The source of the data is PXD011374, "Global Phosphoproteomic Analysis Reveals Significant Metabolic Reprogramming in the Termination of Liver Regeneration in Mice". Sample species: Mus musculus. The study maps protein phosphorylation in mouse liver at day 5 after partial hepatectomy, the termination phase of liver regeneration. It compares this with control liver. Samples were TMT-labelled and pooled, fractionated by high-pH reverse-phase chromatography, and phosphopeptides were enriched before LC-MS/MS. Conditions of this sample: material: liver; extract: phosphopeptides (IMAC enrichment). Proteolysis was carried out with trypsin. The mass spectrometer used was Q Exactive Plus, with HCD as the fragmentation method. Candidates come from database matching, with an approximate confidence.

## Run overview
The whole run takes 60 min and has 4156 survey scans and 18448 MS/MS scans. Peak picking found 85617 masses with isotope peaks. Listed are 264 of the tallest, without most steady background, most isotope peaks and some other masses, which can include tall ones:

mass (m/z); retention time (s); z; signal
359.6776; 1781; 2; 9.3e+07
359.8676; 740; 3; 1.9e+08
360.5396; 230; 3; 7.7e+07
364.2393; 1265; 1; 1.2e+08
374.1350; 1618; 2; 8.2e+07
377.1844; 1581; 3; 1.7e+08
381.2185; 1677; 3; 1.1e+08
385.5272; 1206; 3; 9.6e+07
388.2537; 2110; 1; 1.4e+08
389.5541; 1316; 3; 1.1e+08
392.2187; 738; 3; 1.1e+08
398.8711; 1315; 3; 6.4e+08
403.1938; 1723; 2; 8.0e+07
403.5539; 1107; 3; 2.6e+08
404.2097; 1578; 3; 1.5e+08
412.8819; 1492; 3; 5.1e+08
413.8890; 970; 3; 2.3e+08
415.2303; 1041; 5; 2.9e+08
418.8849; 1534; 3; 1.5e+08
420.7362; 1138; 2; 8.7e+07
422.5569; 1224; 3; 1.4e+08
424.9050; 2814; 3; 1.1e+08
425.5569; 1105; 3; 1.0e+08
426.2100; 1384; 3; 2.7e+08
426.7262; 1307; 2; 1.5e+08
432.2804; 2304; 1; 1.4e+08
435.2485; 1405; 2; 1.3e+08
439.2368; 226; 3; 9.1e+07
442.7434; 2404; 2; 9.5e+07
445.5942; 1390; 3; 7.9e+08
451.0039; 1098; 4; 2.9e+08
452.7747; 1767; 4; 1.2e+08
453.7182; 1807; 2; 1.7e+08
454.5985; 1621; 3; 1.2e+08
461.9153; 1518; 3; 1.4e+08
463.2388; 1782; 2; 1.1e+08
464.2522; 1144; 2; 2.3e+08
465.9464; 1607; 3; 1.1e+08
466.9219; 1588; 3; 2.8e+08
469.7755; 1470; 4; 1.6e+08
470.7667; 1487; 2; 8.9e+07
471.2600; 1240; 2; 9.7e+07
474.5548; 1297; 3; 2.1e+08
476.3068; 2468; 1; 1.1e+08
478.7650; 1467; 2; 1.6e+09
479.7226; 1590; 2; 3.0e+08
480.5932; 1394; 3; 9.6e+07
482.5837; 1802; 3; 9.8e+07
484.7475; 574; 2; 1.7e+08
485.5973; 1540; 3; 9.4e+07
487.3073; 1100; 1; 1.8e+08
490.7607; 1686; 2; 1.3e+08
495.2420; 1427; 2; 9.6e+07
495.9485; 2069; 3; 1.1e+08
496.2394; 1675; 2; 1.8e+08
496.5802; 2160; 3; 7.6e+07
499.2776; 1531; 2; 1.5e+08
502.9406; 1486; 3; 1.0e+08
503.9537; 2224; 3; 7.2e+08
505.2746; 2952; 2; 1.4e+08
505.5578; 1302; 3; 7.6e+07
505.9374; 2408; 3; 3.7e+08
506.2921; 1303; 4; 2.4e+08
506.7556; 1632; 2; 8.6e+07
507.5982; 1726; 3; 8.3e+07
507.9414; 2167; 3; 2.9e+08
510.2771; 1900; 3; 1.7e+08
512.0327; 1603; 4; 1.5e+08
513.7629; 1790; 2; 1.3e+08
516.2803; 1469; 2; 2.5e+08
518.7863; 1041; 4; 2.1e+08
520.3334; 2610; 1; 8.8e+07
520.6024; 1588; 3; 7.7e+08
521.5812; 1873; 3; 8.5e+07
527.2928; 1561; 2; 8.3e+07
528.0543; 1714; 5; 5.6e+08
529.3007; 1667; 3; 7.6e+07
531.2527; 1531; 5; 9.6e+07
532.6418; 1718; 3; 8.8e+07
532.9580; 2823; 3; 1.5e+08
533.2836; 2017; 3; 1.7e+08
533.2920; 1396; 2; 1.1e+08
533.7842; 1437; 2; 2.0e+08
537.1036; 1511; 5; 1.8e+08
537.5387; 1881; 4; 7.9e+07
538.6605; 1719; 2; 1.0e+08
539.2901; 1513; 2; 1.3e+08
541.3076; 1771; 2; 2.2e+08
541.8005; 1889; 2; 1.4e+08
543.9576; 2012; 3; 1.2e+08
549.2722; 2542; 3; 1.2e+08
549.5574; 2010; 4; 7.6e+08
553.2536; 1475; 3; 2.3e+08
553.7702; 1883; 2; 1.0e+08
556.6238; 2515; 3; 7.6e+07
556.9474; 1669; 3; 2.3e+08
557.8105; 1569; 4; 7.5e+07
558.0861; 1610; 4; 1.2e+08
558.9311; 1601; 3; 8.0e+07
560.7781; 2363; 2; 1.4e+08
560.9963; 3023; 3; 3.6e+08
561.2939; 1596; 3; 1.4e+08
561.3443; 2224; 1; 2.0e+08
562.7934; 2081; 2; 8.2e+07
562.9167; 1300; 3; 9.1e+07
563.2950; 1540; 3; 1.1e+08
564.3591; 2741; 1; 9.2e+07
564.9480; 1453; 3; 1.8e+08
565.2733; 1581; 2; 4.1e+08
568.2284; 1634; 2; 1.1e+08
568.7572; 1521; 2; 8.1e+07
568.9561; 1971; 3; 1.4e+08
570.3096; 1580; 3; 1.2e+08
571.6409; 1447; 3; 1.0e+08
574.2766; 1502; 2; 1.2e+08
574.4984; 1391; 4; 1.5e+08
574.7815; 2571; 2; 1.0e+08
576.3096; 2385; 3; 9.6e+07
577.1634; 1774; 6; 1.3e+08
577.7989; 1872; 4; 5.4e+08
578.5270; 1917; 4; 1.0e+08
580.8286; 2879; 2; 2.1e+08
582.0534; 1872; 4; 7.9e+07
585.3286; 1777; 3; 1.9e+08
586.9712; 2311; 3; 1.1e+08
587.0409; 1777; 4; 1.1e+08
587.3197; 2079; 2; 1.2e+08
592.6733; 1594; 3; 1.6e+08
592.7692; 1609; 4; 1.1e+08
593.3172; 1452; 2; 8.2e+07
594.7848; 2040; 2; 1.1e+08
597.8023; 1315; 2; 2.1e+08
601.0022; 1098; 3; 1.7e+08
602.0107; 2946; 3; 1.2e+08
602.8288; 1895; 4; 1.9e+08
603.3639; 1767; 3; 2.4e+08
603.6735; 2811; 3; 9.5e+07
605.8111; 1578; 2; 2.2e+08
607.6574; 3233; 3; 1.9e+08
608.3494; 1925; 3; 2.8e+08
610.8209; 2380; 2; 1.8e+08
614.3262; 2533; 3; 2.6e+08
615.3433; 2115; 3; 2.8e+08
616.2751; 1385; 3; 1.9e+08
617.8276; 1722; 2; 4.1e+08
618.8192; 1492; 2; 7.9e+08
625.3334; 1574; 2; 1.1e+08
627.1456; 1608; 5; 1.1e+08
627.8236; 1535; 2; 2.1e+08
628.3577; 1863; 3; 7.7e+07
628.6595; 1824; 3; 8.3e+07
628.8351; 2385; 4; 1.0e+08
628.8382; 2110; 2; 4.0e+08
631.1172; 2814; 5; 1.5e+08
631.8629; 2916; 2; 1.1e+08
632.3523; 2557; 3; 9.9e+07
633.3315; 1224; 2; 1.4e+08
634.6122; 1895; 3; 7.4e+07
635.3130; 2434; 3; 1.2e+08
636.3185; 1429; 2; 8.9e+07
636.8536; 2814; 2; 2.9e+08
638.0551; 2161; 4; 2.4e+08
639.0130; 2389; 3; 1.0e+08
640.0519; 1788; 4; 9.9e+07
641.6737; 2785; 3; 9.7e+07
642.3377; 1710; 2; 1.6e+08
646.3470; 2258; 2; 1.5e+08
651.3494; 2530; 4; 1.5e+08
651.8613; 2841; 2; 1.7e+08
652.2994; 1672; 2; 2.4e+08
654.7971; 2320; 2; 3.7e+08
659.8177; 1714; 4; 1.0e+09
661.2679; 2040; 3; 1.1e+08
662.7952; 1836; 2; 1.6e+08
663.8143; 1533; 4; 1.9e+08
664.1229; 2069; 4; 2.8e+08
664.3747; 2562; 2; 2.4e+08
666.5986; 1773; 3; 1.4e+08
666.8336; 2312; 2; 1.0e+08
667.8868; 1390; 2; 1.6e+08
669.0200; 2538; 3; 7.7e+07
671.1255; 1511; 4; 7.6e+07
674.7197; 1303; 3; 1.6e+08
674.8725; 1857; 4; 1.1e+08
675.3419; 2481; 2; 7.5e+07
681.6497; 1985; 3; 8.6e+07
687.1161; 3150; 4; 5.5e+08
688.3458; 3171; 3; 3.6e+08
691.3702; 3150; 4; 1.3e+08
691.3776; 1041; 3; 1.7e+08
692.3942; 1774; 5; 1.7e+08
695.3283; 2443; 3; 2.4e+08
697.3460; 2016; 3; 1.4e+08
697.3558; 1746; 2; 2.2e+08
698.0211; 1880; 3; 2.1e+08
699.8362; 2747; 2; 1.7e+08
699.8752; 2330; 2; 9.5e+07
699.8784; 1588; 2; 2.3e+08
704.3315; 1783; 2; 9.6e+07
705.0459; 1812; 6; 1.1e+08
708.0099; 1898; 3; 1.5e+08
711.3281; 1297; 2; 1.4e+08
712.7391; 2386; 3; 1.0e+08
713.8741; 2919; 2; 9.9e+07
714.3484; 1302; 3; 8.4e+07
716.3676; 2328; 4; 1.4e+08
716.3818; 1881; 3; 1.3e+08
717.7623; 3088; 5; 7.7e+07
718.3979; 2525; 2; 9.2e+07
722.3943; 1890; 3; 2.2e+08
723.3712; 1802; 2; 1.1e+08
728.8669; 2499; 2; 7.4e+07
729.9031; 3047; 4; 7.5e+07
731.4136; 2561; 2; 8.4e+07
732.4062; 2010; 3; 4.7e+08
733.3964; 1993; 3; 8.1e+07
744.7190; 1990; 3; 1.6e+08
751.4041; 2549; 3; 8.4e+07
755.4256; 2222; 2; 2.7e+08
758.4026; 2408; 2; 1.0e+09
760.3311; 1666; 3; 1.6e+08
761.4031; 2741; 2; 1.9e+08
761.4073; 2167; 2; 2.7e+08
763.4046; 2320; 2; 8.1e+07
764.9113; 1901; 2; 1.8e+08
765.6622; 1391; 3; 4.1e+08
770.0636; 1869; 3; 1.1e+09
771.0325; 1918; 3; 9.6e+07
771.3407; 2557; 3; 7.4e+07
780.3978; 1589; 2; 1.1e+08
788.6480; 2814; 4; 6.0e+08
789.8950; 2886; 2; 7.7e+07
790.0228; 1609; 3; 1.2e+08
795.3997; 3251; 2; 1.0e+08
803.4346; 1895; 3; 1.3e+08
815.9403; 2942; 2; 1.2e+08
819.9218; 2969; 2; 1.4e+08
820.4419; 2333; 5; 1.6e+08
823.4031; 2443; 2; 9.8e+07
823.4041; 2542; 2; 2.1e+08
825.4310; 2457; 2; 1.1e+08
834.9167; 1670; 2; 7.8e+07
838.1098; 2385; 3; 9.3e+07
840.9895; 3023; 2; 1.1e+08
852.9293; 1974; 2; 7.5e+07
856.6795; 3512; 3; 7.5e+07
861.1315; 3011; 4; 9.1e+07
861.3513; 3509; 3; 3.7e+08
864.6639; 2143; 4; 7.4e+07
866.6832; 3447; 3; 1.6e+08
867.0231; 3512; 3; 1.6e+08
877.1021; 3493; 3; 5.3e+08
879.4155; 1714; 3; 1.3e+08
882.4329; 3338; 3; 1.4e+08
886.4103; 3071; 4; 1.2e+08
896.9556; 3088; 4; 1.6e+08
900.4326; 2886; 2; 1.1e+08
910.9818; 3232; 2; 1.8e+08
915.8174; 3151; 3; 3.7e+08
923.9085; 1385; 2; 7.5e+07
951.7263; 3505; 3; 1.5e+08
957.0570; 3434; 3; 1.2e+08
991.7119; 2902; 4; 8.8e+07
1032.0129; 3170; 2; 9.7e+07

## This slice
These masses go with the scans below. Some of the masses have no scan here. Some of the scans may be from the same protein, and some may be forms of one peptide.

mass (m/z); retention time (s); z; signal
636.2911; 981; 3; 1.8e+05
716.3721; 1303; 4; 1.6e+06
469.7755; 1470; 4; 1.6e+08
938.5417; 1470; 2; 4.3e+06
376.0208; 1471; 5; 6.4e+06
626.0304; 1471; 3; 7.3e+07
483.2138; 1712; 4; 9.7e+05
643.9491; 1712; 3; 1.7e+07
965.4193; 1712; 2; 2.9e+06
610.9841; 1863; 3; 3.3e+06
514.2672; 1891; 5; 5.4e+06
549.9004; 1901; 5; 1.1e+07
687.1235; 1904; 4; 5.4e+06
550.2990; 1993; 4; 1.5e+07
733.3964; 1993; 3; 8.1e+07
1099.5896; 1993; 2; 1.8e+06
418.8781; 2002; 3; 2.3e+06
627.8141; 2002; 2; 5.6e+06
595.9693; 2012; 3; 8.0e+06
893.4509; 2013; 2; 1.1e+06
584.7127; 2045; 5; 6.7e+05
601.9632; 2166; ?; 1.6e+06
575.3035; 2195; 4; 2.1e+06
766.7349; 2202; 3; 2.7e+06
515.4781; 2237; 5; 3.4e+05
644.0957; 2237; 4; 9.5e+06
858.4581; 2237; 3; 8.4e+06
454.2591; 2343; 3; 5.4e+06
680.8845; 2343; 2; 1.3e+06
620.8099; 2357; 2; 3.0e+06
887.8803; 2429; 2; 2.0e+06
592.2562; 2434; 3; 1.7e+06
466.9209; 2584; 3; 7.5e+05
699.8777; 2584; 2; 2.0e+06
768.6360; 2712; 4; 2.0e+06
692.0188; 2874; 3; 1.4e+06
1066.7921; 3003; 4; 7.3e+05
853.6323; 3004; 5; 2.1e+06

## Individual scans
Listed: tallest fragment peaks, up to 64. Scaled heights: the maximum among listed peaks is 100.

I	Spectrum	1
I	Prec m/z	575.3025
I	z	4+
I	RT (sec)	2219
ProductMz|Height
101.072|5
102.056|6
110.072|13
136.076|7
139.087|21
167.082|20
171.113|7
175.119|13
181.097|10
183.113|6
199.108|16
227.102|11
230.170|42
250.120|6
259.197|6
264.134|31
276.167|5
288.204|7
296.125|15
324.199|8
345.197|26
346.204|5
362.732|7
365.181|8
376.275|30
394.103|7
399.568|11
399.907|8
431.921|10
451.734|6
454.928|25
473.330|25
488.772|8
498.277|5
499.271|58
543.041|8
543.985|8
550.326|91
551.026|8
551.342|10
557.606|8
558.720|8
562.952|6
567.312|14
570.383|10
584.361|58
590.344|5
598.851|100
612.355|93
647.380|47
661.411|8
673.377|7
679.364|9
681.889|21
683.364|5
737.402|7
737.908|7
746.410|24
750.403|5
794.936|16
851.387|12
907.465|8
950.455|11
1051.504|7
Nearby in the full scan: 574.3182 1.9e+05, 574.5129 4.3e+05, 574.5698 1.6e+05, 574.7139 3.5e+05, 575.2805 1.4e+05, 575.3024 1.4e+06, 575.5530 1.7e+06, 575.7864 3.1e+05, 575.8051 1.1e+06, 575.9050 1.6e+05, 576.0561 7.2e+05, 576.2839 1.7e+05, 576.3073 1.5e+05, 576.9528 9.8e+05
Fragment annotation:
376.275 → y1
661.411 → y4
550.326 → y8++
598.851 → y9++
399.568 → y9+++
647.380 → y10++
431.921 → y10+++
562.952 → y13+++
345.197 → b1
499.271 → b3
612.355 → b4
590.344 → y9-NH3++
681.889 → y11-H3PO4++
746.410 → y12-H3PO4++
794.936 → y13-H3PO4++
907.465 → b7-H3PO4
584.361 → a4
171.113 → GL internal
199.108 → PE-CO internal
227.102 → PE internal
394.103 → PES(ph) internal
101.072 → imm(Q)
102.056 → imm(E)
230.170 → tag ion
Top hit: (tmt)-DPGLPES(ph)PPPGQRPSTK(tmt)
Estimated confidence: almost certain, 99%
Close rivals: none

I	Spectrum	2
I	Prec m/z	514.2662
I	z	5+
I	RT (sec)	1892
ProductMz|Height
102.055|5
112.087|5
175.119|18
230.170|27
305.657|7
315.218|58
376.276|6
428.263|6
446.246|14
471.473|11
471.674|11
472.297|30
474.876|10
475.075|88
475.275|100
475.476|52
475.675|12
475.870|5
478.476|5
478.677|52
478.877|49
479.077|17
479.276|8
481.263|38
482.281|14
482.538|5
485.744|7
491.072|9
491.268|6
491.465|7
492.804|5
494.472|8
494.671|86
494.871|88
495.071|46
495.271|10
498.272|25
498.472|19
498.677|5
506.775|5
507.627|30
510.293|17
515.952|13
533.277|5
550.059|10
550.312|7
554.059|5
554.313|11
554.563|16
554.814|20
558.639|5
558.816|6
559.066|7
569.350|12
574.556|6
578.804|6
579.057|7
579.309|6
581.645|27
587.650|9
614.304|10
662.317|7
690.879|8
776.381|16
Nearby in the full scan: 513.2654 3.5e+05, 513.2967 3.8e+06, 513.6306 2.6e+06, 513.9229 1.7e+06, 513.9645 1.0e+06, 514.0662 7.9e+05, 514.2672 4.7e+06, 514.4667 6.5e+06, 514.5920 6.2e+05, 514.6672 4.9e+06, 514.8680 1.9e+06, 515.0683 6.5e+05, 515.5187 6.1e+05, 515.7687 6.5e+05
Fragment annotation:
175.119 → y1
315.218 → y3++
446.246 → b2
533.277 → b3
662.317 → b4
510.293 → b5++
558.816 → b6++
494.671 → p-H3PO4^5
102.055 → imm(E)
112.087 → imm(R-NH3)
230.170 → tag ion
494.871 → p-H3PO4^5 13C
495.071 → p-H3PO4^5 13C2
495.271 → p-H3PO4^5 13C3
Top hit: (tmt)-TDSEK(tmt)PFRGS(ph)QS(ph)PK(tmt)R
Estimated confidence: almost certain, 98%
Close rivals: none

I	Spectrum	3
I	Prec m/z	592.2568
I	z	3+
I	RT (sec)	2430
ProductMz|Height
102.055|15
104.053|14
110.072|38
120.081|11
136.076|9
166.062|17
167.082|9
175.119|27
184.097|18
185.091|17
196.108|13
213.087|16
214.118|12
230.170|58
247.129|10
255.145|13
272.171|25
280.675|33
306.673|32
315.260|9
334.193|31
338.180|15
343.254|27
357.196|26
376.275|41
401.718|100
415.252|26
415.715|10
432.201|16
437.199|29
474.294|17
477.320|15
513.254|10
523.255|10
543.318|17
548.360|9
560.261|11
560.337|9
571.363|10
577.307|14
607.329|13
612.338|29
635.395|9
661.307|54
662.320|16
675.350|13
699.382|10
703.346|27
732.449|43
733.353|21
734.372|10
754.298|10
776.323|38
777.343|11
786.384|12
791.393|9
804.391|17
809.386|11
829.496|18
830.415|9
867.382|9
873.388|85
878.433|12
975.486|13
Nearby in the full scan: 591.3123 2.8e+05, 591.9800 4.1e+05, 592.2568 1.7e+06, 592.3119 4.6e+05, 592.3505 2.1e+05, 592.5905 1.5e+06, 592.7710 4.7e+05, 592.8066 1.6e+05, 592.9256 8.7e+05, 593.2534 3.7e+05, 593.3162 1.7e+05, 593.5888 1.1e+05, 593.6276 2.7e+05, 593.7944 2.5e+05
Fragment annotation:
175.119 → y1
272.171 → y2
432.201 → y3
560.261 → y4
661.307 → y5
873.388 → y7
437.199 → y7++
343.254 → b1
474.294 → b2
255.145 → y2-NH3
543.318 → b3-H3PO4
703.346 → b4-H3PO4
804.391 → b5-H3PO4
315.260 → a1
104.053 → imm(M)
230.170 → tag ion
Top hit: (tmt)-IMS(ph)C(cam)TPDTQC(cam)PR
Estimated confidence: highly likely, 85%
Close rivals: (tmt)-IMSC(cam)T(ph)PDTQC(cam)PR [less likely, 10%]

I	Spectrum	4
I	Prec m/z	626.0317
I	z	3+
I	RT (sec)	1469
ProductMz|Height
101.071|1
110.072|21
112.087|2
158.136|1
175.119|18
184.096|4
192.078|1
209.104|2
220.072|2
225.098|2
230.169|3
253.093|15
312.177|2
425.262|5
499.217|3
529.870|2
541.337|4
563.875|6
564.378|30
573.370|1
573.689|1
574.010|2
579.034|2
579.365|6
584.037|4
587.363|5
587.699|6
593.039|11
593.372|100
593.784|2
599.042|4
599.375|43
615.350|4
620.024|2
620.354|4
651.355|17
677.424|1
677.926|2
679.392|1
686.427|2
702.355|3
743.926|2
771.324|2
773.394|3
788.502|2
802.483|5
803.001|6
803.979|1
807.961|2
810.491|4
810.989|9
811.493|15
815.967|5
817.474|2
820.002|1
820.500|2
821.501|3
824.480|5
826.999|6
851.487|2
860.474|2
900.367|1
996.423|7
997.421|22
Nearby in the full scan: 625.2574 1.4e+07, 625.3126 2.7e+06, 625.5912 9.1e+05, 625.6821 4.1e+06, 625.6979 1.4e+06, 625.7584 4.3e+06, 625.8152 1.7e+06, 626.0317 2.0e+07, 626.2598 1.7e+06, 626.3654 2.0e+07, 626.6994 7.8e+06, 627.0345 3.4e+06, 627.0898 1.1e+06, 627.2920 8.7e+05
Fragment annotation:
175.119 → y1
312.177 → y2
425.262 → y3
651.355 → y5
529.870 → b3++
851.487 → b8++
564.378 → b4-H3PO4++
677.424 → b6-H3PO4++
593.372 → p-H3PO4+++
620.024 → p-H2O+++
620.354 → p-NH3+++
110.072 → imm(H)
112.087 → imm(R-NH3)
230.169 → tag ion
677.926 → b6-H3PO4++ 13C
Top hit: (tmt)-NK(tmt)K(tmt)S(ph)PEIHR
Estimated confidence: highly likely, 95%
Close rivals: none

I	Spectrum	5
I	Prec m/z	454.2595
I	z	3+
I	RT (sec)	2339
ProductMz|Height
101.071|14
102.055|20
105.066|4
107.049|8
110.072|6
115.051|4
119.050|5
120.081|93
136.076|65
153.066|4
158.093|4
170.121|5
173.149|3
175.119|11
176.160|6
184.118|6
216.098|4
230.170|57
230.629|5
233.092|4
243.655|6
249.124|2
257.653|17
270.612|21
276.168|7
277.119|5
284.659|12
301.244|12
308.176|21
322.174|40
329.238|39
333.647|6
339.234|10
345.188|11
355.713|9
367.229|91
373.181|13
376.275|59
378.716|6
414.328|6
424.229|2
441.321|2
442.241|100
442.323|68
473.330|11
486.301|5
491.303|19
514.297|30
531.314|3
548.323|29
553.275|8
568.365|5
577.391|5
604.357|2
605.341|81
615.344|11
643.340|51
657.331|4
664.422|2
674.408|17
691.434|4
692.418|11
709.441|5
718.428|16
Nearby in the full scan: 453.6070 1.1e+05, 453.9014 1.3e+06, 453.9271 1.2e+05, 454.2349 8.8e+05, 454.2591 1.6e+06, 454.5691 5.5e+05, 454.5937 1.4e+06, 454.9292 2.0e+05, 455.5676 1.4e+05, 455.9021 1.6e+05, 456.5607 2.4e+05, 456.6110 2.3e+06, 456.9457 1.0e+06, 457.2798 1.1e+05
Fragment annotation:
376.275 → y1
491.303 → y2
548.323 → y3
605.341 → y4
718.428 → y5
367.229 → b1
184.118 → b1++
514.297 → b2
257.653 → b2++
643.340 → b3
322.174 → b3++
378.716 → b4++
339.234 → a1
486.301 → a2
615.344 → a3
115.051 → GG internal
249.124 → FE-CO internal
277.119 → FE internal
102.055 → imm(E)
110.072 → imm(H)
120.081 → imm(F)
230.170 → tag ion
Top hit: (tmt)-HFELGGDK(tmt)
Estimated confidence: almost certain, 99%
Close rivals: none

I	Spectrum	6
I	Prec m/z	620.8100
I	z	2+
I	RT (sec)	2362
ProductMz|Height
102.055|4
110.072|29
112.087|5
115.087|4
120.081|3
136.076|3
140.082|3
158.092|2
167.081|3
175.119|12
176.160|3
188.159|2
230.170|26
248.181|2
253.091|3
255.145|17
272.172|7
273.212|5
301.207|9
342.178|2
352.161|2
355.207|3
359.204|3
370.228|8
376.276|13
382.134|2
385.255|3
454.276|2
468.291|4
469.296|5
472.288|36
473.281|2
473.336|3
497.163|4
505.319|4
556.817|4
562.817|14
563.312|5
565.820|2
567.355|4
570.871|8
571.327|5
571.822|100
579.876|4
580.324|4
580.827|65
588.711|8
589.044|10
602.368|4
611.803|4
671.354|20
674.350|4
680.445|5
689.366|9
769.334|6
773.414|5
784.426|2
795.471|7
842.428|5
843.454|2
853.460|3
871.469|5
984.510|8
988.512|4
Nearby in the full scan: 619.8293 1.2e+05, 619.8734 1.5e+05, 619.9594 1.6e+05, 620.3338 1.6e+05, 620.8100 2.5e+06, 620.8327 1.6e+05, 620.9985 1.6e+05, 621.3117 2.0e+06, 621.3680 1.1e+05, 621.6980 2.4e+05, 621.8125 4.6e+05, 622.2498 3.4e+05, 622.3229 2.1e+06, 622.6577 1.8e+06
Fragment annotation:
175.119 → y1
272.172 → y2
359.204 → y3
472.288 → y4
674.350 → y6
773.414 → y7
301.207 → b1
769.334 → b5
158.092 → y1-NH3
255.145 → y2-NH3
342.178 → y3-NH3
454.276 → y4-H2O
370.228 → b2-H3PO4
469.296 → b3-H3PO4
671.354 → b5-H3PO4
871.469 → b7-H3PO4
273.212 → a1
571.822 → p-H3PO4++
611.803 → p-H2O++
112.087 → imm(R-NH3)
230.170 → tag ion
Top hit: (tmt)-AS(ph)VSDLSPR
Estimated confidence: almost certain, 99%
Close rivals: none

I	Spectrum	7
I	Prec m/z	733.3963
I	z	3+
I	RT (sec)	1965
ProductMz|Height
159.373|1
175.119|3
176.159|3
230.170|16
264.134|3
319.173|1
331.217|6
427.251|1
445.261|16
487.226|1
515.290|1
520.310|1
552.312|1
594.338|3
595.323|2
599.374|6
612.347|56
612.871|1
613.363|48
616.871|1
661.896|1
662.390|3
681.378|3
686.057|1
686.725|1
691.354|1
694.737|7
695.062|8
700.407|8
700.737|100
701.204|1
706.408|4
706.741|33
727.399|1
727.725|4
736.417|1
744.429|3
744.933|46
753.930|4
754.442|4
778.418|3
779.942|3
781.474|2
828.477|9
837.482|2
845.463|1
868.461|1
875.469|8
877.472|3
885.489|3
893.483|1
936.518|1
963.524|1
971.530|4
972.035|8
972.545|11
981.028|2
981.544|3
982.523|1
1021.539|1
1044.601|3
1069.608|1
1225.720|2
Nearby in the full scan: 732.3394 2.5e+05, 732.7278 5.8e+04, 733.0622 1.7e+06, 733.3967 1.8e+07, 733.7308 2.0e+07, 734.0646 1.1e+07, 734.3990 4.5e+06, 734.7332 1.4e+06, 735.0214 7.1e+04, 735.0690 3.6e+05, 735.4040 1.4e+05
Fragment annotation:
175.119 → y1
319.173 → y3
515.290 → y5
612.347 → y6
487.226 → y9++
877.472 → y14++
331.217 → b1
445.261 → b2
868.461 → b6
1225.720 → b7
613.363 → b7++
661.896 → b8++
594.338 → y6-H2O
595.323 → y6-NH3
681.378 → y7-H3PO4
778.418 → y8-H3PO4
875.469 → y9-H3PO4
616.871 → y10-H3PO4++
779.942 → y13-H3PO4++
828.477 → y14-H3PO4++
885.489 → y15-H3PO4++
427.251 → b2-H2O
744.933 → b10-H3PO4++
700.737 → p-H3PO4+++
727.399 → p-H2O+++
727.725 → p-NH3+++
781.474 → PPTQK(tmt) internal
230.170 → tag ion
Top hit: (tmt)-TNPPTQK(tmt)PPS(ph)PPVSGR
Estimated confidence: almost certain, 99%
Close rivals: none

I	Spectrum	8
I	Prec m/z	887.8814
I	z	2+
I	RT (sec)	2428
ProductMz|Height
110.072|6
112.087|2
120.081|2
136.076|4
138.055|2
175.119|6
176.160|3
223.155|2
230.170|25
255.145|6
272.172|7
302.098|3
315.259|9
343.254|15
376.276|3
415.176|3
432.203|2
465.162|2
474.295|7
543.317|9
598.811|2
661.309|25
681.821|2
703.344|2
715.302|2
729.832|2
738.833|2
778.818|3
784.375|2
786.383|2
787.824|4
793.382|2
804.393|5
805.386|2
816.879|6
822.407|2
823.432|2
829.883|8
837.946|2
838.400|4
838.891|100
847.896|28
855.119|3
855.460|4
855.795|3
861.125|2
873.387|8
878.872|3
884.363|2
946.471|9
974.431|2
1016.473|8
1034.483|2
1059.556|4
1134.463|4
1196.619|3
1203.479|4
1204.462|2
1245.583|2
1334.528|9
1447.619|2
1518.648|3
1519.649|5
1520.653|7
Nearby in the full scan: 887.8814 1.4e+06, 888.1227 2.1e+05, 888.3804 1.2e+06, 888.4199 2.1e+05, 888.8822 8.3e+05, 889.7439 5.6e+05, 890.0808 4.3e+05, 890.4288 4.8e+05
Same neutral mass as scan 3, in a different charge state and at about the same time. The peaks in common include scan 3's b1, b2, y1, y2, y3, y5 and y7.
Fragment annotation:
175.119 → y1
272.172 → y2
432.203 → y3
661.309 → y5
873.387 → y7
974.431 → y8
1134.463 → y9
343.254 → b1
474.295 → b2
255.145 → y2-NH3
415.176 → y3-NH3
1203.479 → y10-H3PO4
1334.528 → y11-H3PO4
543.317 → b3-H3PO4
703.344 → b4-H3PO4
804.393 → b5-H3PO4
884.363 → b5-H2O
1016.473 → b7-H3PO4
1245.583 → b9-H3PO4
315.259 → a1
838.891 → p-H3PO4++
878.872 → p-H2O++
112.087 → imm(R-NH3)
230.170 → tag ion
Top hit: (tmt)-IMS(ph)C(cam)TPDTQC(cam)PR
Estimated confidence: almost certain, 99%
Close rivals: none

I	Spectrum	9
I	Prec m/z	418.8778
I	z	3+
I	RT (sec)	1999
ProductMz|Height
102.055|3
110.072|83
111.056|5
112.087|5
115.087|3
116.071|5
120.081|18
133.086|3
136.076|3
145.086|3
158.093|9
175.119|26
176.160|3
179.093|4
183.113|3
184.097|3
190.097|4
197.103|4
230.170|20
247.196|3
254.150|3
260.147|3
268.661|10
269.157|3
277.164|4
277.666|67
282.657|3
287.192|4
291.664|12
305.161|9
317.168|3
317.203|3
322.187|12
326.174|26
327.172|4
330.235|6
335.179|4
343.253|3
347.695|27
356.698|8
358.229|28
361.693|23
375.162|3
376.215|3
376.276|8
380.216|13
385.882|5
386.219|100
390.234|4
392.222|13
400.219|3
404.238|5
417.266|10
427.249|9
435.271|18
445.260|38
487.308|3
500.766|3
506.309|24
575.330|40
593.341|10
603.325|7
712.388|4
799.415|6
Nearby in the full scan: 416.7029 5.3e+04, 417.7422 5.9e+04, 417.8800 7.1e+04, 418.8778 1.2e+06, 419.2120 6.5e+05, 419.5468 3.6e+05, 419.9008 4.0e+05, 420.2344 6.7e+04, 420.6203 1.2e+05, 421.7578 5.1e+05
Fragment annotation:
175.119 → y1
322.187 → y2
435.271 → y3
506.309 → y4
358.229 → b1
445.260 → b2
291.664 → b3++
375.162 → b4++
158.093 → y1-NH3
305.161 → y2-NH3
575.330 → y5-H3PO4
712.388 → y6-H3PO4
356.698 → y6-H3PO4++
799.415 → y7-H3PO4
427.249 → b2-H2O
282.657 → b3-H2O++
326.174 → b4-H3PO4++
361.693 → b5-H3PO4++
330.235 → a1
417.266 → a2
386.219 → p-H3PO4+++
110.072 → imm(H)
112.087 → imm(R-NH3)
120.081 → imm(F)
230.170 → tag ion
Top hit: (tmt)-QSHS(ph)ALFR
Estimated confidence: almost certain, 99%
Close rivals: none

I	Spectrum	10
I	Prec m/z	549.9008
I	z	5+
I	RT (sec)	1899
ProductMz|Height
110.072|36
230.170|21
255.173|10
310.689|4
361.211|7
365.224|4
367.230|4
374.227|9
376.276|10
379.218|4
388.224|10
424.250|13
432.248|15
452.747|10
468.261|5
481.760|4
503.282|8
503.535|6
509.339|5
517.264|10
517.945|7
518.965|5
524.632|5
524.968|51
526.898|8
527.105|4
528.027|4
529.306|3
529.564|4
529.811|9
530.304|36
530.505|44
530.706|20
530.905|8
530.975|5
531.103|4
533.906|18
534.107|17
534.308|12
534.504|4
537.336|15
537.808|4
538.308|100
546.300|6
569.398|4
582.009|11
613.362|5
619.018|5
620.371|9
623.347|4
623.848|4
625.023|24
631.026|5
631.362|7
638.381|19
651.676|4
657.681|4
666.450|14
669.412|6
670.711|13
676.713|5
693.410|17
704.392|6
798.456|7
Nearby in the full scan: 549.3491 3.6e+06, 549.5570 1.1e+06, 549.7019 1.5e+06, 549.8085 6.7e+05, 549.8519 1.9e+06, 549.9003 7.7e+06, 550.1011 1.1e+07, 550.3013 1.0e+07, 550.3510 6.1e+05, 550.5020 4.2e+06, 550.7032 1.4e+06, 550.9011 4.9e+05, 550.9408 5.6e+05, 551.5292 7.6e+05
Fragment annotation:
376.276 → y1
693.410 → y4
538.308 → y7++
657.681 → y12+++
367.230 → b1
424.250 → b2
537.336 → b3
638.381 → b4
388.224 → b5++
452.747 → b6++
517.264 → b7++
529.306 → y7-H2O++
620.371 → b4-H2O
310.689 → b4-H2O++
379.218 → b5-H2O++
509.339 → a3
530.304 → p-H3PO4^5
546.300 → p-H2O^5
110.072 → imm(H)
230.170 → tag ion
530.505 → p-H3PO4^5 13C
530.706 → p-H3PO4^5 13C2
530.905 → p-H3PO4^5 13C3
Top hit: (tmt)-HGLTHEELK(tmt)S(ph)PREPGYK(tmt)
Estimated confidence: almost certain, 99%
Close rivals: none

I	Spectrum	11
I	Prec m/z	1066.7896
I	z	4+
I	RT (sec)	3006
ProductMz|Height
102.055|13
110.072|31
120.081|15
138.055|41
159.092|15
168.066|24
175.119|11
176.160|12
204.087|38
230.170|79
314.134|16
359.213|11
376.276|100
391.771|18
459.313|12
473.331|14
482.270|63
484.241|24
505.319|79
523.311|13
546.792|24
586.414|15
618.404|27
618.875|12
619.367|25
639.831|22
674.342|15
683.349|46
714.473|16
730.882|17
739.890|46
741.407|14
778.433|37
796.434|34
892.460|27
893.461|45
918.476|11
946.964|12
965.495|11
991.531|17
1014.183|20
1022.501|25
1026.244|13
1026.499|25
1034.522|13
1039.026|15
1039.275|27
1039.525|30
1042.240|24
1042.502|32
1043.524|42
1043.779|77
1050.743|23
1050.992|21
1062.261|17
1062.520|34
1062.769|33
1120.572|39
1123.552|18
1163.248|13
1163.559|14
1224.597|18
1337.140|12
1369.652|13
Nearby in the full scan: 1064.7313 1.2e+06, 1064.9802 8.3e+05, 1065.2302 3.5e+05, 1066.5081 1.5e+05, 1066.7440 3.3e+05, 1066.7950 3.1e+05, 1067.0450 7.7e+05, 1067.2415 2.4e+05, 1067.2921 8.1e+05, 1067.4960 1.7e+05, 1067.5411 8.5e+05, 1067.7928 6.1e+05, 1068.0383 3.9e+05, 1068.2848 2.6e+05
Fragment annotation:
376.276 → y1
505.319 → y2
618.404 → y3
778.433 → y4
893.461 → y5
1022.501 → y6
1123.552 → y7
1224.597 → y8
1337.140 → y19++
482.270 → b4++
546.792 → b5++
639.831 → b6++
683.349 → b7++
739.890 → b8++
796.434 → b9++
741.407 → b13+++
918.476 → b17+++
1014.183 → b20+++
674.342 → b7-H2O++
730.882 → b8-H2O++
1062.520 → p-NH3++++
102.055 → imm(E)
159.092 → imm(W)
230.170 → tag ion
1062.769 → p-NH3++++ 13C
Top hit: (tmt)-TK(tmt)C(cam)DEWSIISEGK(tmt)IEC(cam)ESAETTEDC(cam)IEK(tmt)
Estimated confidence: highly likely, 90%
Close rivals: none

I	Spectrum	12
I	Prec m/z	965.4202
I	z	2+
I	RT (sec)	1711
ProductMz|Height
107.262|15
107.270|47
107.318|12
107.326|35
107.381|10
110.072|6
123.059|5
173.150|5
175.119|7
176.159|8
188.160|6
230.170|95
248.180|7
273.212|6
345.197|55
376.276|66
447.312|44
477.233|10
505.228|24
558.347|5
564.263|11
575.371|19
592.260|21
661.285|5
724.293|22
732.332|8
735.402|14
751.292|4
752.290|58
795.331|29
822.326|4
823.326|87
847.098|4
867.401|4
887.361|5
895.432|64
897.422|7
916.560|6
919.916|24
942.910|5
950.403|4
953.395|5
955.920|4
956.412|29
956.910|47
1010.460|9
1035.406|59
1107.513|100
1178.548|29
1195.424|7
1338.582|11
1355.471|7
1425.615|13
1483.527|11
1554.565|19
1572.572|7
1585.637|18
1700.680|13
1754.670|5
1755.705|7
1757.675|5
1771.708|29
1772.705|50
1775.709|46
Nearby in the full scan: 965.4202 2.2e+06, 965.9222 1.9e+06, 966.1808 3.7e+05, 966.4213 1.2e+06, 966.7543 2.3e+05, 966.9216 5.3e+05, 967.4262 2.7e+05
Fragment annotation:
376.276 → y1
447.312 → y2
575.371 → y3
735.402 → y4
895.432 → y5
1010.460 → y6
1107.513 → y7
1178.548 → y8
1338.582 → y9
1425.615 → y10
1585.637 → y11
345.197 → b1
505.228 → b2
592.260 → b3
752.290 → b4
823.326 → b5
1035.406 → b7
1355.471 → b9
1483.527 → b10
1554.565 → b11
558.347 → y3-NH3
661.285 → y9-NH3++
477.233 → a2
564.263 → a3
724.293 → a4
795.331 → a5
956.412 → p-H2O++
956.910 → p-NH3++
230.170 → tag ion
Top hit: (tmt)-DC(cam)SC(cam)APDC(cam)C(cam)QAK(tmt)
Estimated confidence: almost certain, 99%
Close rivals: none

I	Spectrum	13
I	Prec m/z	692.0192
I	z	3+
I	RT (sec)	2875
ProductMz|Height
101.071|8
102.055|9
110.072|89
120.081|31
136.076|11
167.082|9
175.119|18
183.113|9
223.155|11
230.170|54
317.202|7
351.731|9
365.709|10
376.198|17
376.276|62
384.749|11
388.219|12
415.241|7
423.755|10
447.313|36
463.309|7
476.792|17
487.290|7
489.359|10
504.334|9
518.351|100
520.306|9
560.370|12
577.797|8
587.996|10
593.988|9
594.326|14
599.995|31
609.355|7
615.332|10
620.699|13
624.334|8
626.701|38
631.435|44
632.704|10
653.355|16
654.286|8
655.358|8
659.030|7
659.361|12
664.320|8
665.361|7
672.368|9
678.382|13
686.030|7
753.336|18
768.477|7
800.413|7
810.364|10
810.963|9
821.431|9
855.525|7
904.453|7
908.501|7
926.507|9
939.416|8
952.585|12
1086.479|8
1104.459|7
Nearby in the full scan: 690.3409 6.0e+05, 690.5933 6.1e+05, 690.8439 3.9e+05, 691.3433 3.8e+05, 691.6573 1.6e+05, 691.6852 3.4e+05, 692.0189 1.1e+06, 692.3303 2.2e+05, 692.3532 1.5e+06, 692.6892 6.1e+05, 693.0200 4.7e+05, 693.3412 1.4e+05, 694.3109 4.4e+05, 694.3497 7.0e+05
Fragment annotation:
376.276 → y1
447.313 → y2
518.351 → y3
631.435 → y4
384.749 → y5++
855.525 → y6
952.585 → y7
476.792 → y7++
520.306 → y8++
317.202 → b1
753.336 → b5-H3PO4
1104.459 → b8-H2O
659.361 → p-H3PO4+++
110.072 → imm(H)
230.170 → tag ion
Top hit: (tmt)-SSS(ph)S(ph)LLASPSHIAAK(tmt)
Estimated confidence: less likely, 35%
Close rivals: (tmt)-SS(ph)SS(ph)LLASPSHIAAK(tmt) [less likely, 35%]; (tmt)-SS(ph)S(ph)SLLASPSHIAAK(tmt) [less likely, 25%]

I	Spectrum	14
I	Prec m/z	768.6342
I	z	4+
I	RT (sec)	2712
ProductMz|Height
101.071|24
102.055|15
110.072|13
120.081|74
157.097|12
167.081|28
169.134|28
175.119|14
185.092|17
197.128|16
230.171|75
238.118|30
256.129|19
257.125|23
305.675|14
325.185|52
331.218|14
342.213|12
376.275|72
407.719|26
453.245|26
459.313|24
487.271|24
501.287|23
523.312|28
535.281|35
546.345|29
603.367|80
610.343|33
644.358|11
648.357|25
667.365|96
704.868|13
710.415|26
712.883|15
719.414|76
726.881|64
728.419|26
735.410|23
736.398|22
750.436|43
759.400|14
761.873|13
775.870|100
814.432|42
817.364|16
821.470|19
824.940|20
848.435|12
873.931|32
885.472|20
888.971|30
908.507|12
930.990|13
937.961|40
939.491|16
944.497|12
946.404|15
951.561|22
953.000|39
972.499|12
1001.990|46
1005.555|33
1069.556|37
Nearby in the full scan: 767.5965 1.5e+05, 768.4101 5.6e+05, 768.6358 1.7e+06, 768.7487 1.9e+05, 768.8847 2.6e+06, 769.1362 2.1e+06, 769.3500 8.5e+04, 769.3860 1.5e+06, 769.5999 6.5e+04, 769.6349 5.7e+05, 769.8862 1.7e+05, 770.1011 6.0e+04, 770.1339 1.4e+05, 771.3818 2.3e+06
Fragment annotation:
376.275 → y1
523.312 → y2
610.343 → y3
305.675 → y3++
667.365 → y4
814.432 → y5
407.719 → y5++
885.472 → y6
972.499 → y7
1069.556 → y8
535.281 → y8++
331.218 → b1
817.364 → b5
946.404 → b6
775.870 → b9++
873.931 → b11++
937.961 → b12++
1001.990 → b13++
459.313 → y2-CH4SO
546.345 → y3-CH4SO
603.367 → y4-CH4SO
750.436 → y5-CH4SO
821.470 → y6-CH4SO
908.507 → y7-CH4SO
1005.555 → y8-CH4SO
501.287 → b3-H3PO4
648.357 → b4-H3PO4
848.435 → b6-H3PO4
726.881 → b9-H3PO4++
824.940 → b11-H3PO4++
888.971 → b12-H3PO4++
953.000 → b13-H3PO4++
157.097 → PS-CO internal
167.081 → PS-H2O internal
169.134 → PV-CO internal
185.092 → PS internal
197.128 → PV internal
238.118 → PSA-H2O internal
256.129 → PSA internal
257.125 → QQ internal
325.185 → PVQ internal
453.245 → PVQQ internal
101.071 → imm(Q)
102.055 → imm(E)
120.081 → imm(F)
230.171 → tag ion
Top hit: (tmt)-TTS(ph)FAESC(cam)K(tmt)PVQQPSAFGSM(ox)K(tmt)
Estimated confidence: more likely than not, 65%
Close rivals: (tmt)-TT(ph)SFAESC(cam)K(tmt)PVQQPSAFGSM(ox)K(tmt) [less likely, 30%]

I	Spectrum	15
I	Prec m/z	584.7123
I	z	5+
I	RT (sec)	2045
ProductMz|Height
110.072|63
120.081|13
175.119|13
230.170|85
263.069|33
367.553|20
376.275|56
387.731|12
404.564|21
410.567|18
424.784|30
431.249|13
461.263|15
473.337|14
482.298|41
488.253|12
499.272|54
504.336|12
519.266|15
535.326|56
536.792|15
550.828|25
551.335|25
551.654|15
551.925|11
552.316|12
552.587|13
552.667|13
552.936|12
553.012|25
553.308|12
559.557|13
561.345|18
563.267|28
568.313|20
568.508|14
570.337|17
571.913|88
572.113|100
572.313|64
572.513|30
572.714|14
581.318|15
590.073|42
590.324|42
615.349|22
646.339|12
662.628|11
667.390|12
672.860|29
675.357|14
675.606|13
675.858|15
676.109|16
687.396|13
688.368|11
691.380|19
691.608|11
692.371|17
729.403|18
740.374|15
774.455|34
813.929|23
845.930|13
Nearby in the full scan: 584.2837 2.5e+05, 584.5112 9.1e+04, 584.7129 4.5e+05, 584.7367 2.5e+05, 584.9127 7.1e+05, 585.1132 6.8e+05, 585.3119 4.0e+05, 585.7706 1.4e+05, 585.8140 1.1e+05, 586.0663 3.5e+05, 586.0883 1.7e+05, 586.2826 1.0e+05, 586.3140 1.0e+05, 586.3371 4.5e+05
Fragment annotation:
376.275 → y1
424.784 → y3++
482.298 → y4++
550.828 → y5++
367.553 → y5+++
615.349 → y6++
410.567 → y6+++
672.860 → y7++
729.403 → y8++
563.267 → b3
488.253 → b8+++
845.930 → b10++
499.272 → b3-CH4SO
646.339 → b4-CH4SO
571.913 → p-CH4SO^5
110.072 → imm(H)
120.081 → imm(F)
230.170 → tag ion
551.335 → y5++ 13C
572.113 → p-CH4SO^5 13C
572.313 → p-CH4SO^5 13C2
572.513 → p-CH4SO^5 13C3
Top hit: (tmt)-M(ox)ADFHK(tmt)EELDEHDK(tmt)DK(tmt)
Estimated confidence: almost certain, 99%
Close rivals: none

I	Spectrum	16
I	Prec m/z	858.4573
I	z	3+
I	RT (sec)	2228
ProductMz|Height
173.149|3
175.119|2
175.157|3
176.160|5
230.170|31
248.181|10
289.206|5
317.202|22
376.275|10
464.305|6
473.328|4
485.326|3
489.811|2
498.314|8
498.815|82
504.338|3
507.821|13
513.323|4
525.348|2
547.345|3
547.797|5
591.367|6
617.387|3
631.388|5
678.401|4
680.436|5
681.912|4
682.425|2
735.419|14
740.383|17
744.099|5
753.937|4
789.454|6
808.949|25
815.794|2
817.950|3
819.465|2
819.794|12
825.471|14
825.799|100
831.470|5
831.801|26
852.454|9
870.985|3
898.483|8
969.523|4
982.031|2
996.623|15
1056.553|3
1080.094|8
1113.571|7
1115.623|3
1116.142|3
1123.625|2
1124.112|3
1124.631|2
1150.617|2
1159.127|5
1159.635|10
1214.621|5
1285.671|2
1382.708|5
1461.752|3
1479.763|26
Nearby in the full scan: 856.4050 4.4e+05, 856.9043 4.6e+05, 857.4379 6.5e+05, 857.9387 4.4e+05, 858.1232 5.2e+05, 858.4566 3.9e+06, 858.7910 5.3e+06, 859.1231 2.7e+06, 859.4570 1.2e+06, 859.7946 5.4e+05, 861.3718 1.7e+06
Fragment annotation:
376.275 → y1
504.338 → y2
591.367 → y3
678.401 → y4
735.419 → y5
898.483 → y6
969.523 → y7
1056.553 → y8
1113.571 → y9
1214.621 → y10
1382.708 → y12
1479.763 → y13
740.383 → y13++
317.202 → b1
513.323 → b3
464.305 → b5++
1461.752 → y13-H2O
982.031 → y16-H3PO4++
1080.094 → y18-H3PO4++
996.623 → b6-H3PO4
498.815 → b6-H3PO4++
547.345 → b7-H3PO4++
631.388 → b9-H3PO4++
681.912 → b10-H3PO4++
753.937 → b12-H3PO4++
789.454 → b13-H3PO4++
870.985 → b14-H3PO4++
289.206 → a1
485.326 → a3
825.799 → p-H3PO4+++
852.454 → p-H2O+++
230.170 → tag ion
Top hit: (tmt)-SPVGK(tmt)S(ph)PPATGSAYGSSQK(tmt)
Estimated confidence: almost certain, 99%
Close rivals: none

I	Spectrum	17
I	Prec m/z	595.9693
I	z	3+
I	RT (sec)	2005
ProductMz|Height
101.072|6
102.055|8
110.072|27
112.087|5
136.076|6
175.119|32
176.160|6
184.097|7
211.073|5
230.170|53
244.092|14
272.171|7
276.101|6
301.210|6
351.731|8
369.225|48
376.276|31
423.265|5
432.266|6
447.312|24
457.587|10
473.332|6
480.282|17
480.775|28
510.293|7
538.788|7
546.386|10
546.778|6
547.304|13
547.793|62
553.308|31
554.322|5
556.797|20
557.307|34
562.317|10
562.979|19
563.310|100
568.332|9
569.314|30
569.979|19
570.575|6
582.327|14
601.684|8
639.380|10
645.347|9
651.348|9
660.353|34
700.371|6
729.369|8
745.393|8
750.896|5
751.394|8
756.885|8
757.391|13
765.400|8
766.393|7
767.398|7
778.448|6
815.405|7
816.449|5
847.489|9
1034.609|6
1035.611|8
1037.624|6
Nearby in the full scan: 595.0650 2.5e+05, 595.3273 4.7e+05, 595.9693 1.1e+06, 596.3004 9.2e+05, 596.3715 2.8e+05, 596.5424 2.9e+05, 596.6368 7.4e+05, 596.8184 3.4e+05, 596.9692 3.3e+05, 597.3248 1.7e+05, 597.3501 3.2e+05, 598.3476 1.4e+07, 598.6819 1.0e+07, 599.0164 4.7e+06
Fragment annotation:
175.119 → y1
272.171 → y2
369.225 → y3
423.265 → b3++
480.282 → b4++
582.327 → b6++
729.369 → y7-H3PO4
660.353 → b8-H3PO4++
563.310 → p-H3PO4+++
102.055 → imm(E)
112.087 → imm(R-NH3)
230.170 → tag ion
Top hit: (tmt)-EK(tmt)ENGFSS(ph)PPR
Estimated confidence: highly likely, 85%
Close rivals: (tmt)-EK(tmt)ENGFS(ph)SPPR [less likely, 10%]

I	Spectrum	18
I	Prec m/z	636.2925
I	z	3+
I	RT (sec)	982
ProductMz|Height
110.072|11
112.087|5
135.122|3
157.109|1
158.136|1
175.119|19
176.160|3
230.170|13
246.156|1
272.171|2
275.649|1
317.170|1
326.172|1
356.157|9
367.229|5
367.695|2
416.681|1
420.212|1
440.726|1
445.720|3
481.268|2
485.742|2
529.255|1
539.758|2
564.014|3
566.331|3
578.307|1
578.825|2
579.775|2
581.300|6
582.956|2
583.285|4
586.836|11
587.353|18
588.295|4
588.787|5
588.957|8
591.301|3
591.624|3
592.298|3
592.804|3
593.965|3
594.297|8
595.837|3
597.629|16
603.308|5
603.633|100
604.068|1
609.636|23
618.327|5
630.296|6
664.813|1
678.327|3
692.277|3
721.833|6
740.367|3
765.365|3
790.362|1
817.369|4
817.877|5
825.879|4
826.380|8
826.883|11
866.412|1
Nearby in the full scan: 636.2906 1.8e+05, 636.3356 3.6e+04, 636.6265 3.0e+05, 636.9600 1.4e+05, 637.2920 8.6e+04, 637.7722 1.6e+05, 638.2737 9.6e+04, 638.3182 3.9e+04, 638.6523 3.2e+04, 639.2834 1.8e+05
Fragment annotation:
175.119 → y1
485.742 → y9++
529.255 → y10++
579.775 → y11++
630.296 → y12++
367.229 → b1
481.268 → b2
157.109 → y1-H2O
591.301 → y5-NH3
678.327 → y6-NH3
765.365 → y7-NH3
866.412 → y8-NH3
664.813 → y13-H3PO4++
721.833 → y14-H3PO4++
275.649 → b3-H3PO4++
326.172 → b4-H3PO4++
416.681 → b5-H2O++
420.212 → b6-H3PO4++
817.877 → b14-H3PO4++
603.633 → p-H3PO4+++
110.072 → imm(H)
112.087 → imm(R-NH3)
230.170 → tag ion
Top hit: (tmt)-HNS(ph)TTSSTSSGGYRR
Estimated confidence: highly likely, 90%
Close rivals: (tmt)-HNST(ph)TSSTSSGGYRR [less likely, 5%]

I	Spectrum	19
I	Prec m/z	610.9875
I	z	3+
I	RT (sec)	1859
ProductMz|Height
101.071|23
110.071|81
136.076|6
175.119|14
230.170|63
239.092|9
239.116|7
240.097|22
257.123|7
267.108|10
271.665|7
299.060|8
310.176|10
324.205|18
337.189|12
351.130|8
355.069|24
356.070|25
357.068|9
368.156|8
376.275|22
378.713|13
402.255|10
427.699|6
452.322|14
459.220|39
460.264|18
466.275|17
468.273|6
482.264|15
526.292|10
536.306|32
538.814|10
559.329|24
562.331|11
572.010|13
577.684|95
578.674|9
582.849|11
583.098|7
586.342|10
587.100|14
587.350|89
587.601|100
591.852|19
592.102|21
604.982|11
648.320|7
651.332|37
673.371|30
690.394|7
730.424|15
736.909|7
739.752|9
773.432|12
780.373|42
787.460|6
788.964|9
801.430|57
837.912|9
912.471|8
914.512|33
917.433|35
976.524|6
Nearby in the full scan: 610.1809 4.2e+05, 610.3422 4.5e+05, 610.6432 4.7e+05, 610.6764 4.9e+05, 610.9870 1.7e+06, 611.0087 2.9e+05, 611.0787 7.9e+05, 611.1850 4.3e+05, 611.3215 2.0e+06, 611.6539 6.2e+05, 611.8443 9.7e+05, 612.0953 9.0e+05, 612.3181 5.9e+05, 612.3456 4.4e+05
Fragment annotation:
376.275 → y1
536.306 → y2
651.332 → y3
780.373 → y4
917.433 → y5
459.220 → y5++
460.264 → b2
559.329 → b3
673.371 → b4
801.430 → b5
914.512 → b6
526.292 → b7++
648.320 → b9++
773.432 → a5
604.982 → p-H2O+++
101.071 → imm(Q)
110.071 → imm(H)
230.170 → tag ion
Top hit: (tmt)-TEVNQIHEDC(cam)K(tmt)
Estimated confidence: almost certain, 99%
Close rivals: none

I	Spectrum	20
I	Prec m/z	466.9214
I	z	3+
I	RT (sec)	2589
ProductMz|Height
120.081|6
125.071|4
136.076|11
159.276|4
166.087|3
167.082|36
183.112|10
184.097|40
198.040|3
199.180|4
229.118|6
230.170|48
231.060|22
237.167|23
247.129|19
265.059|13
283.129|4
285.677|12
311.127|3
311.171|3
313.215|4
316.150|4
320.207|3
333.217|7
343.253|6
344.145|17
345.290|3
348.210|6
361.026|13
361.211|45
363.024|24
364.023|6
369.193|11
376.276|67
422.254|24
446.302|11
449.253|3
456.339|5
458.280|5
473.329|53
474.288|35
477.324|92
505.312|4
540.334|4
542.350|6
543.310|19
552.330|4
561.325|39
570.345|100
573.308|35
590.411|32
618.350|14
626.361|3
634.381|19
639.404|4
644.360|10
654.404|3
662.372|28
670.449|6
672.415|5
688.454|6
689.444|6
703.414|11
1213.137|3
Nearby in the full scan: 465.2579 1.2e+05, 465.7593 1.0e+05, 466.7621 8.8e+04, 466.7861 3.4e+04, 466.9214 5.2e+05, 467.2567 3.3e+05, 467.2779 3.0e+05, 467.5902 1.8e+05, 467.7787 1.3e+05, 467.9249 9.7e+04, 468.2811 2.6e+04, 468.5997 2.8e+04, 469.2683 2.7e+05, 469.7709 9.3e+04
Fragment annotation:
376.276 → y1
473.329 → y2
237.167 → y2++
369.193 → y4++
361.211 → b1
474.288 → b2
561.325 → b3
662.372 → b4
542.350 → y3-H3PO4
639.404 → y4-H3PO4
320.207 → y4-H3PO4++
543.310 → b3-H2O
644.360 → b4-H2O
333.217 → a1
446.302 → a2
634.381 → a4
230.170 → tag ion
Top hit: (tmt)-MISTPS(ph)PK(tmt)
Estimated confidence: almost certain, 99%
Close rivals: none

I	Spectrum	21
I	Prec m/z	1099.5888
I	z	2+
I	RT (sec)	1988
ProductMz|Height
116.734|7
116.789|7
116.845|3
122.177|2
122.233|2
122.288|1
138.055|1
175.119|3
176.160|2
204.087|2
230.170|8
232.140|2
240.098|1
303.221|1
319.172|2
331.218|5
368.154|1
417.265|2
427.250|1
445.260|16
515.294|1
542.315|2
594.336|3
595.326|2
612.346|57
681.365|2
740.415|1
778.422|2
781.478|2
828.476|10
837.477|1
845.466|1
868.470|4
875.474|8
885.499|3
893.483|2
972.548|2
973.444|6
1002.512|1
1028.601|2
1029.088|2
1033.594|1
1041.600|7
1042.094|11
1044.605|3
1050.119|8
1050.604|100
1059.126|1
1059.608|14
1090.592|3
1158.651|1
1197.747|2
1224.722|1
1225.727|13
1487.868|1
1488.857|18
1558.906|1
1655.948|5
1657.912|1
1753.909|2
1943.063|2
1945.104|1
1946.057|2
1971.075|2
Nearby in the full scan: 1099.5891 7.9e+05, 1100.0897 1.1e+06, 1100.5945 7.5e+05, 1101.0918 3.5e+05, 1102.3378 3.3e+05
Same neutral mass as scan 7, in a different charge state and at about the same time. The peaks in common include scan 7's b1, b2, b6, b7, y1, y3, y5 and y6.
Fragment annotation:
175.119 → y1
232.140 → y2
319.172 → y3
515.294 → y5
612.346 → y6
973.444 → y9
1753.909 → y14
331.218 → b1
445.260 → b2
542.315 → b3
740.415 → b5
868.470 → b6
1225.727 → b7
594.336 → y6-H2O
681.365 → y7-H3PO4
778.422 → y8-H3PO4
875.474 → y9-H3PO4
1655.948 → y14-H3PO4
828.476 → y14-H3PO4++
885.499 → y15-H3PO4++
427.250 → b2-H2O
1488.857 → b10-H3PO4
303.221 → a1
417.265 → a2
1050.604 → p-H3PO4++
1090.592 → p-H2O++
781.478 → PPTQK(tmt) internal
230.170 → tag ion
Top hit: (tmt)-TNPPTQK(tmt)PPS(ph)PPVSGR
Estimated confidence: almost certain, 99%
Close rivals: none

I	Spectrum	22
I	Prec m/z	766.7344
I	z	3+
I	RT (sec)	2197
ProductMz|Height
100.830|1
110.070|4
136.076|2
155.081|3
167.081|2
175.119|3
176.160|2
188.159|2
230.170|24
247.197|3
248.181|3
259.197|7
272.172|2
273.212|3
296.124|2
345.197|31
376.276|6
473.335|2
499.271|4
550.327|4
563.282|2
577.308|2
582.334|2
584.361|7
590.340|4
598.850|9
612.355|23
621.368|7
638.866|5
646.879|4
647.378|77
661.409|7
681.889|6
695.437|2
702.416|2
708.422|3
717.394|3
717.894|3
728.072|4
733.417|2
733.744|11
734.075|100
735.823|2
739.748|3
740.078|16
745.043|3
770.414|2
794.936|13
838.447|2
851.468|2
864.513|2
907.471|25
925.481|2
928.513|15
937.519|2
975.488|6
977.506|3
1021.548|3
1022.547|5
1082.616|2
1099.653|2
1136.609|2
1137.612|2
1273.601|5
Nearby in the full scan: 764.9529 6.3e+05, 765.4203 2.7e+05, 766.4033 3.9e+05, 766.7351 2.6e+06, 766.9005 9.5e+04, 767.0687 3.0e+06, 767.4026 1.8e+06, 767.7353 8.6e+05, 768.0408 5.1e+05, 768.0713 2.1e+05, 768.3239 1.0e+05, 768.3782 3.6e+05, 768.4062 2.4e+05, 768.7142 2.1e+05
Same neutral mass as scan 1, at another charge and at about the same time. Shared peaks include scan 1's b1, b3, b4, y1, y4, y8++, y9++ and y10++.
Fragment annotation:
376.276 → y1
661.409 → y4
550.327 → y8++
598.850 → y9++
647.378 → y10++
977.506 → y16++
345.197 → b1
499.271 → b3
612.355 → b4
838.447 → b6
1082.616 → y8-NH3
590.340 → y9-NH3++
638.866 → y10-NH3++
681.889 → y11-H3PO4++
794.936 → y13-H3PO4++
928.513 → y16-H3PO4++
907.471 → b7-H3PO4
770.414 → b13-H3PO4++
584.361 → a4
734.075 → p-H3PO4+++
155.081 → PG internal
230.170 → tag ion
Top hit: (tmt)-DPGLPES(ph)PPPGQRPSTK(tmt)
Estimated confidence: almost certain, 99%
Close rivals: none

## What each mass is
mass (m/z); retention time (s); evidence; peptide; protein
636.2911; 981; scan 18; (tmt)-HNS(ph)TTSSTSSGGYRR (site uncertain); Abi1
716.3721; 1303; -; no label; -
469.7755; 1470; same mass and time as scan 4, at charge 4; (tmt)-NK(tmt)K(tmt)S(ph)PEIHR; Thrap3
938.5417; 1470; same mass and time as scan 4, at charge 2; (tmt)-NK(tmt)K(tmt)S(ph)PEIHR; Thrap3
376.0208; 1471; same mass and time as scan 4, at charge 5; (tmt)-NK(tmt)K(tmt)S(ph)PEIHR; Thrap3
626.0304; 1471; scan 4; (tmt)-NK(tmt)K(tmt)S(ph)PEIHR; Thrap3
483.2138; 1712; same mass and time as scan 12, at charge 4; (tmt)-DC(cam)SC(cam)APDC(cam)C(cam)QAK(tmt); Agxt2
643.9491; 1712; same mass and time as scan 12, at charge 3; (tmt)-DC(cam)SC(cam)APDC(cam)C(cam)QAK(tmt); Agxt2
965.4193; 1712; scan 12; (tmt)-DC(cam)SC(cam)APDC(cam)C(cam)QAK(tmt); Agxt2
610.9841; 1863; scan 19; (tmt)-TEVNQIHEDC(cam)K(tmt); Agxt2
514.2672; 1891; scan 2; (tmt)-TDSEK(tmt)PFRGS(ph)QS(ph)PK(tmt)R; Thrap3
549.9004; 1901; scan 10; (tmt)-HGLTHEELK(tmt)S(ph)PREPGYK(tmt); Thrap3
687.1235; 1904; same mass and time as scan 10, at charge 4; (tmt)-HGLTHEELK(tmt)S(ph)PREPGYK(tmt); Thrap3
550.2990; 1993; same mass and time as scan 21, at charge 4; (tmt)-TNPPTQK(tmt)PPS(ph)PPVSGR; Abi1
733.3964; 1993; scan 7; (tmt)-TNPPTQK(tmt)PPS(ph)PPVSGR; Abi1
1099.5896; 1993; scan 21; (tmt)-TNPPTQK(tmt)PPS(ph)PPVSGR; Abi1
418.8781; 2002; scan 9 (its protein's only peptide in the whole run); (tmt)-QSHS(ph)ALFR; Clcn7 (rests on one peptide)
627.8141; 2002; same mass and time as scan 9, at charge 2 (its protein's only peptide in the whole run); (tmt)-QSHS(ph)ALFR; Clcn7 (rests on one peptide)
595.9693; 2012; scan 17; (tmt)-EK(tmt)ENGFSS(ph)PPR (site uncertain); Top1
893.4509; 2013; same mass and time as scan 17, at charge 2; (tmt)-EK(tmt)ENGFSS(ph)PPR (site uncertain); Top1
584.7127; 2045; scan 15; (tmt)-M(ox)ADFHK(tmt)EELDEHDK(tmt)DK(tmt); Thrap3
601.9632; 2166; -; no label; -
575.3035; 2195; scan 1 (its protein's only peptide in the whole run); (tmt)-DPGLPES(ph)PPPGQRPSTK(tmt); Il16 (rests on one peptide)
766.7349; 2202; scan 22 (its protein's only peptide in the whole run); (tmt)-DPGLPES(ph)PPPGQRPSTK(tmt); Il16 (rests on one peptide)
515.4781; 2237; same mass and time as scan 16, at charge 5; (tmt)-SPVGK(tmt)S(ph)PPATGSAYGSSQK(tmt); Thrap3
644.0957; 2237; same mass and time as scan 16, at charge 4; (tmt)-SPVGK(tmt)S(ph)PPATGSAYGSSQK(tmt); Thrap3
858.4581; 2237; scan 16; (tmt)-SPVGK(tmt)S(ph)PPATGSAYGSSQK(tmt); Thrap3
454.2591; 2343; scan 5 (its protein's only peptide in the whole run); (tmt)-HFELGGDK(tmt); Rpl36a (rests on one peptide)
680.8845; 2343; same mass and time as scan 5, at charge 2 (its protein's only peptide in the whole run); (tmt)-HFELGGDK(tmt); Rpl36a (rests on one peptide)
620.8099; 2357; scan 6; (tmt)-AS(ph)VSDLSPR; Thrap3
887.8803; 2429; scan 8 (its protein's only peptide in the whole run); (tmt)-IMS(ph)C(cam)TPDTQC(cam)PR; Ube2o (rests on one peptide)
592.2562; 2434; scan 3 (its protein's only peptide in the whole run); (tmt)-IMS(ph)C(cam)TPDTQC(cam)PR (site uncertain); Ube2o (rests on one peptide)
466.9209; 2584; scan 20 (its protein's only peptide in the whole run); (tmt)-MISTPS(ph)PK(tmt); Ncbp3 (rests on one peptide)
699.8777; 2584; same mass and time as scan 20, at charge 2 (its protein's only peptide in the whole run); (tmt)-MISTPS(ph)PK(tmt); Ncbp3 (rests on one peptide)
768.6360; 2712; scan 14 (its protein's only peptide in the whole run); (tmt)-TTS(ph)FAESC(cam)K(tmt)PVQQPSAFGSM(ox)K(tmt) (site uncertain); Gsk3b (rests on one peptide)
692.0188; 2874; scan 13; (tmt)-SSS(ph)S(ph)LLASPSHIAAK(tmt) (site uncertain); Esyt2
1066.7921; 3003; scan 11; (tmt)-TK(tmt)C(cam)DEWSIISEGK(tmt)IEC(cam)ESAETTEDC(cam)IEK(tmt); Tf
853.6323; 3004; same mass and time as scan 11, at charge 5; (tmt)-TK(tmt)C(cam)DEWSIISEGK(tmt)IEC(cam)ESAETTEDC(cam)IEK(tmt); Tf

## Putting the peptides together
- Scans 2, 4, 6, 10, 15 and 16: 6 peptides of Thyroid hormone receptor-associated protein 3 (Thrap3, Q569Z6). These scans cover residues 237-245, 315-333, 394-408, 419-434, 666-674 and 686-702 of its 951 residues.
- Scans 7, 18 and 21: 2 peptides of Abl interactor 1 (Abi1, Q8CBW3). These scans cover residues 174-189 and 294-308 of its 481 residues.
- Scans 12 and 19: 2 peptides of Alanine--glyoxylate aminotransferase 2, mitochondrial (Agxt2, Q3UEG6). These scans cover residues 250-261 and 454-464 of its 513 residues.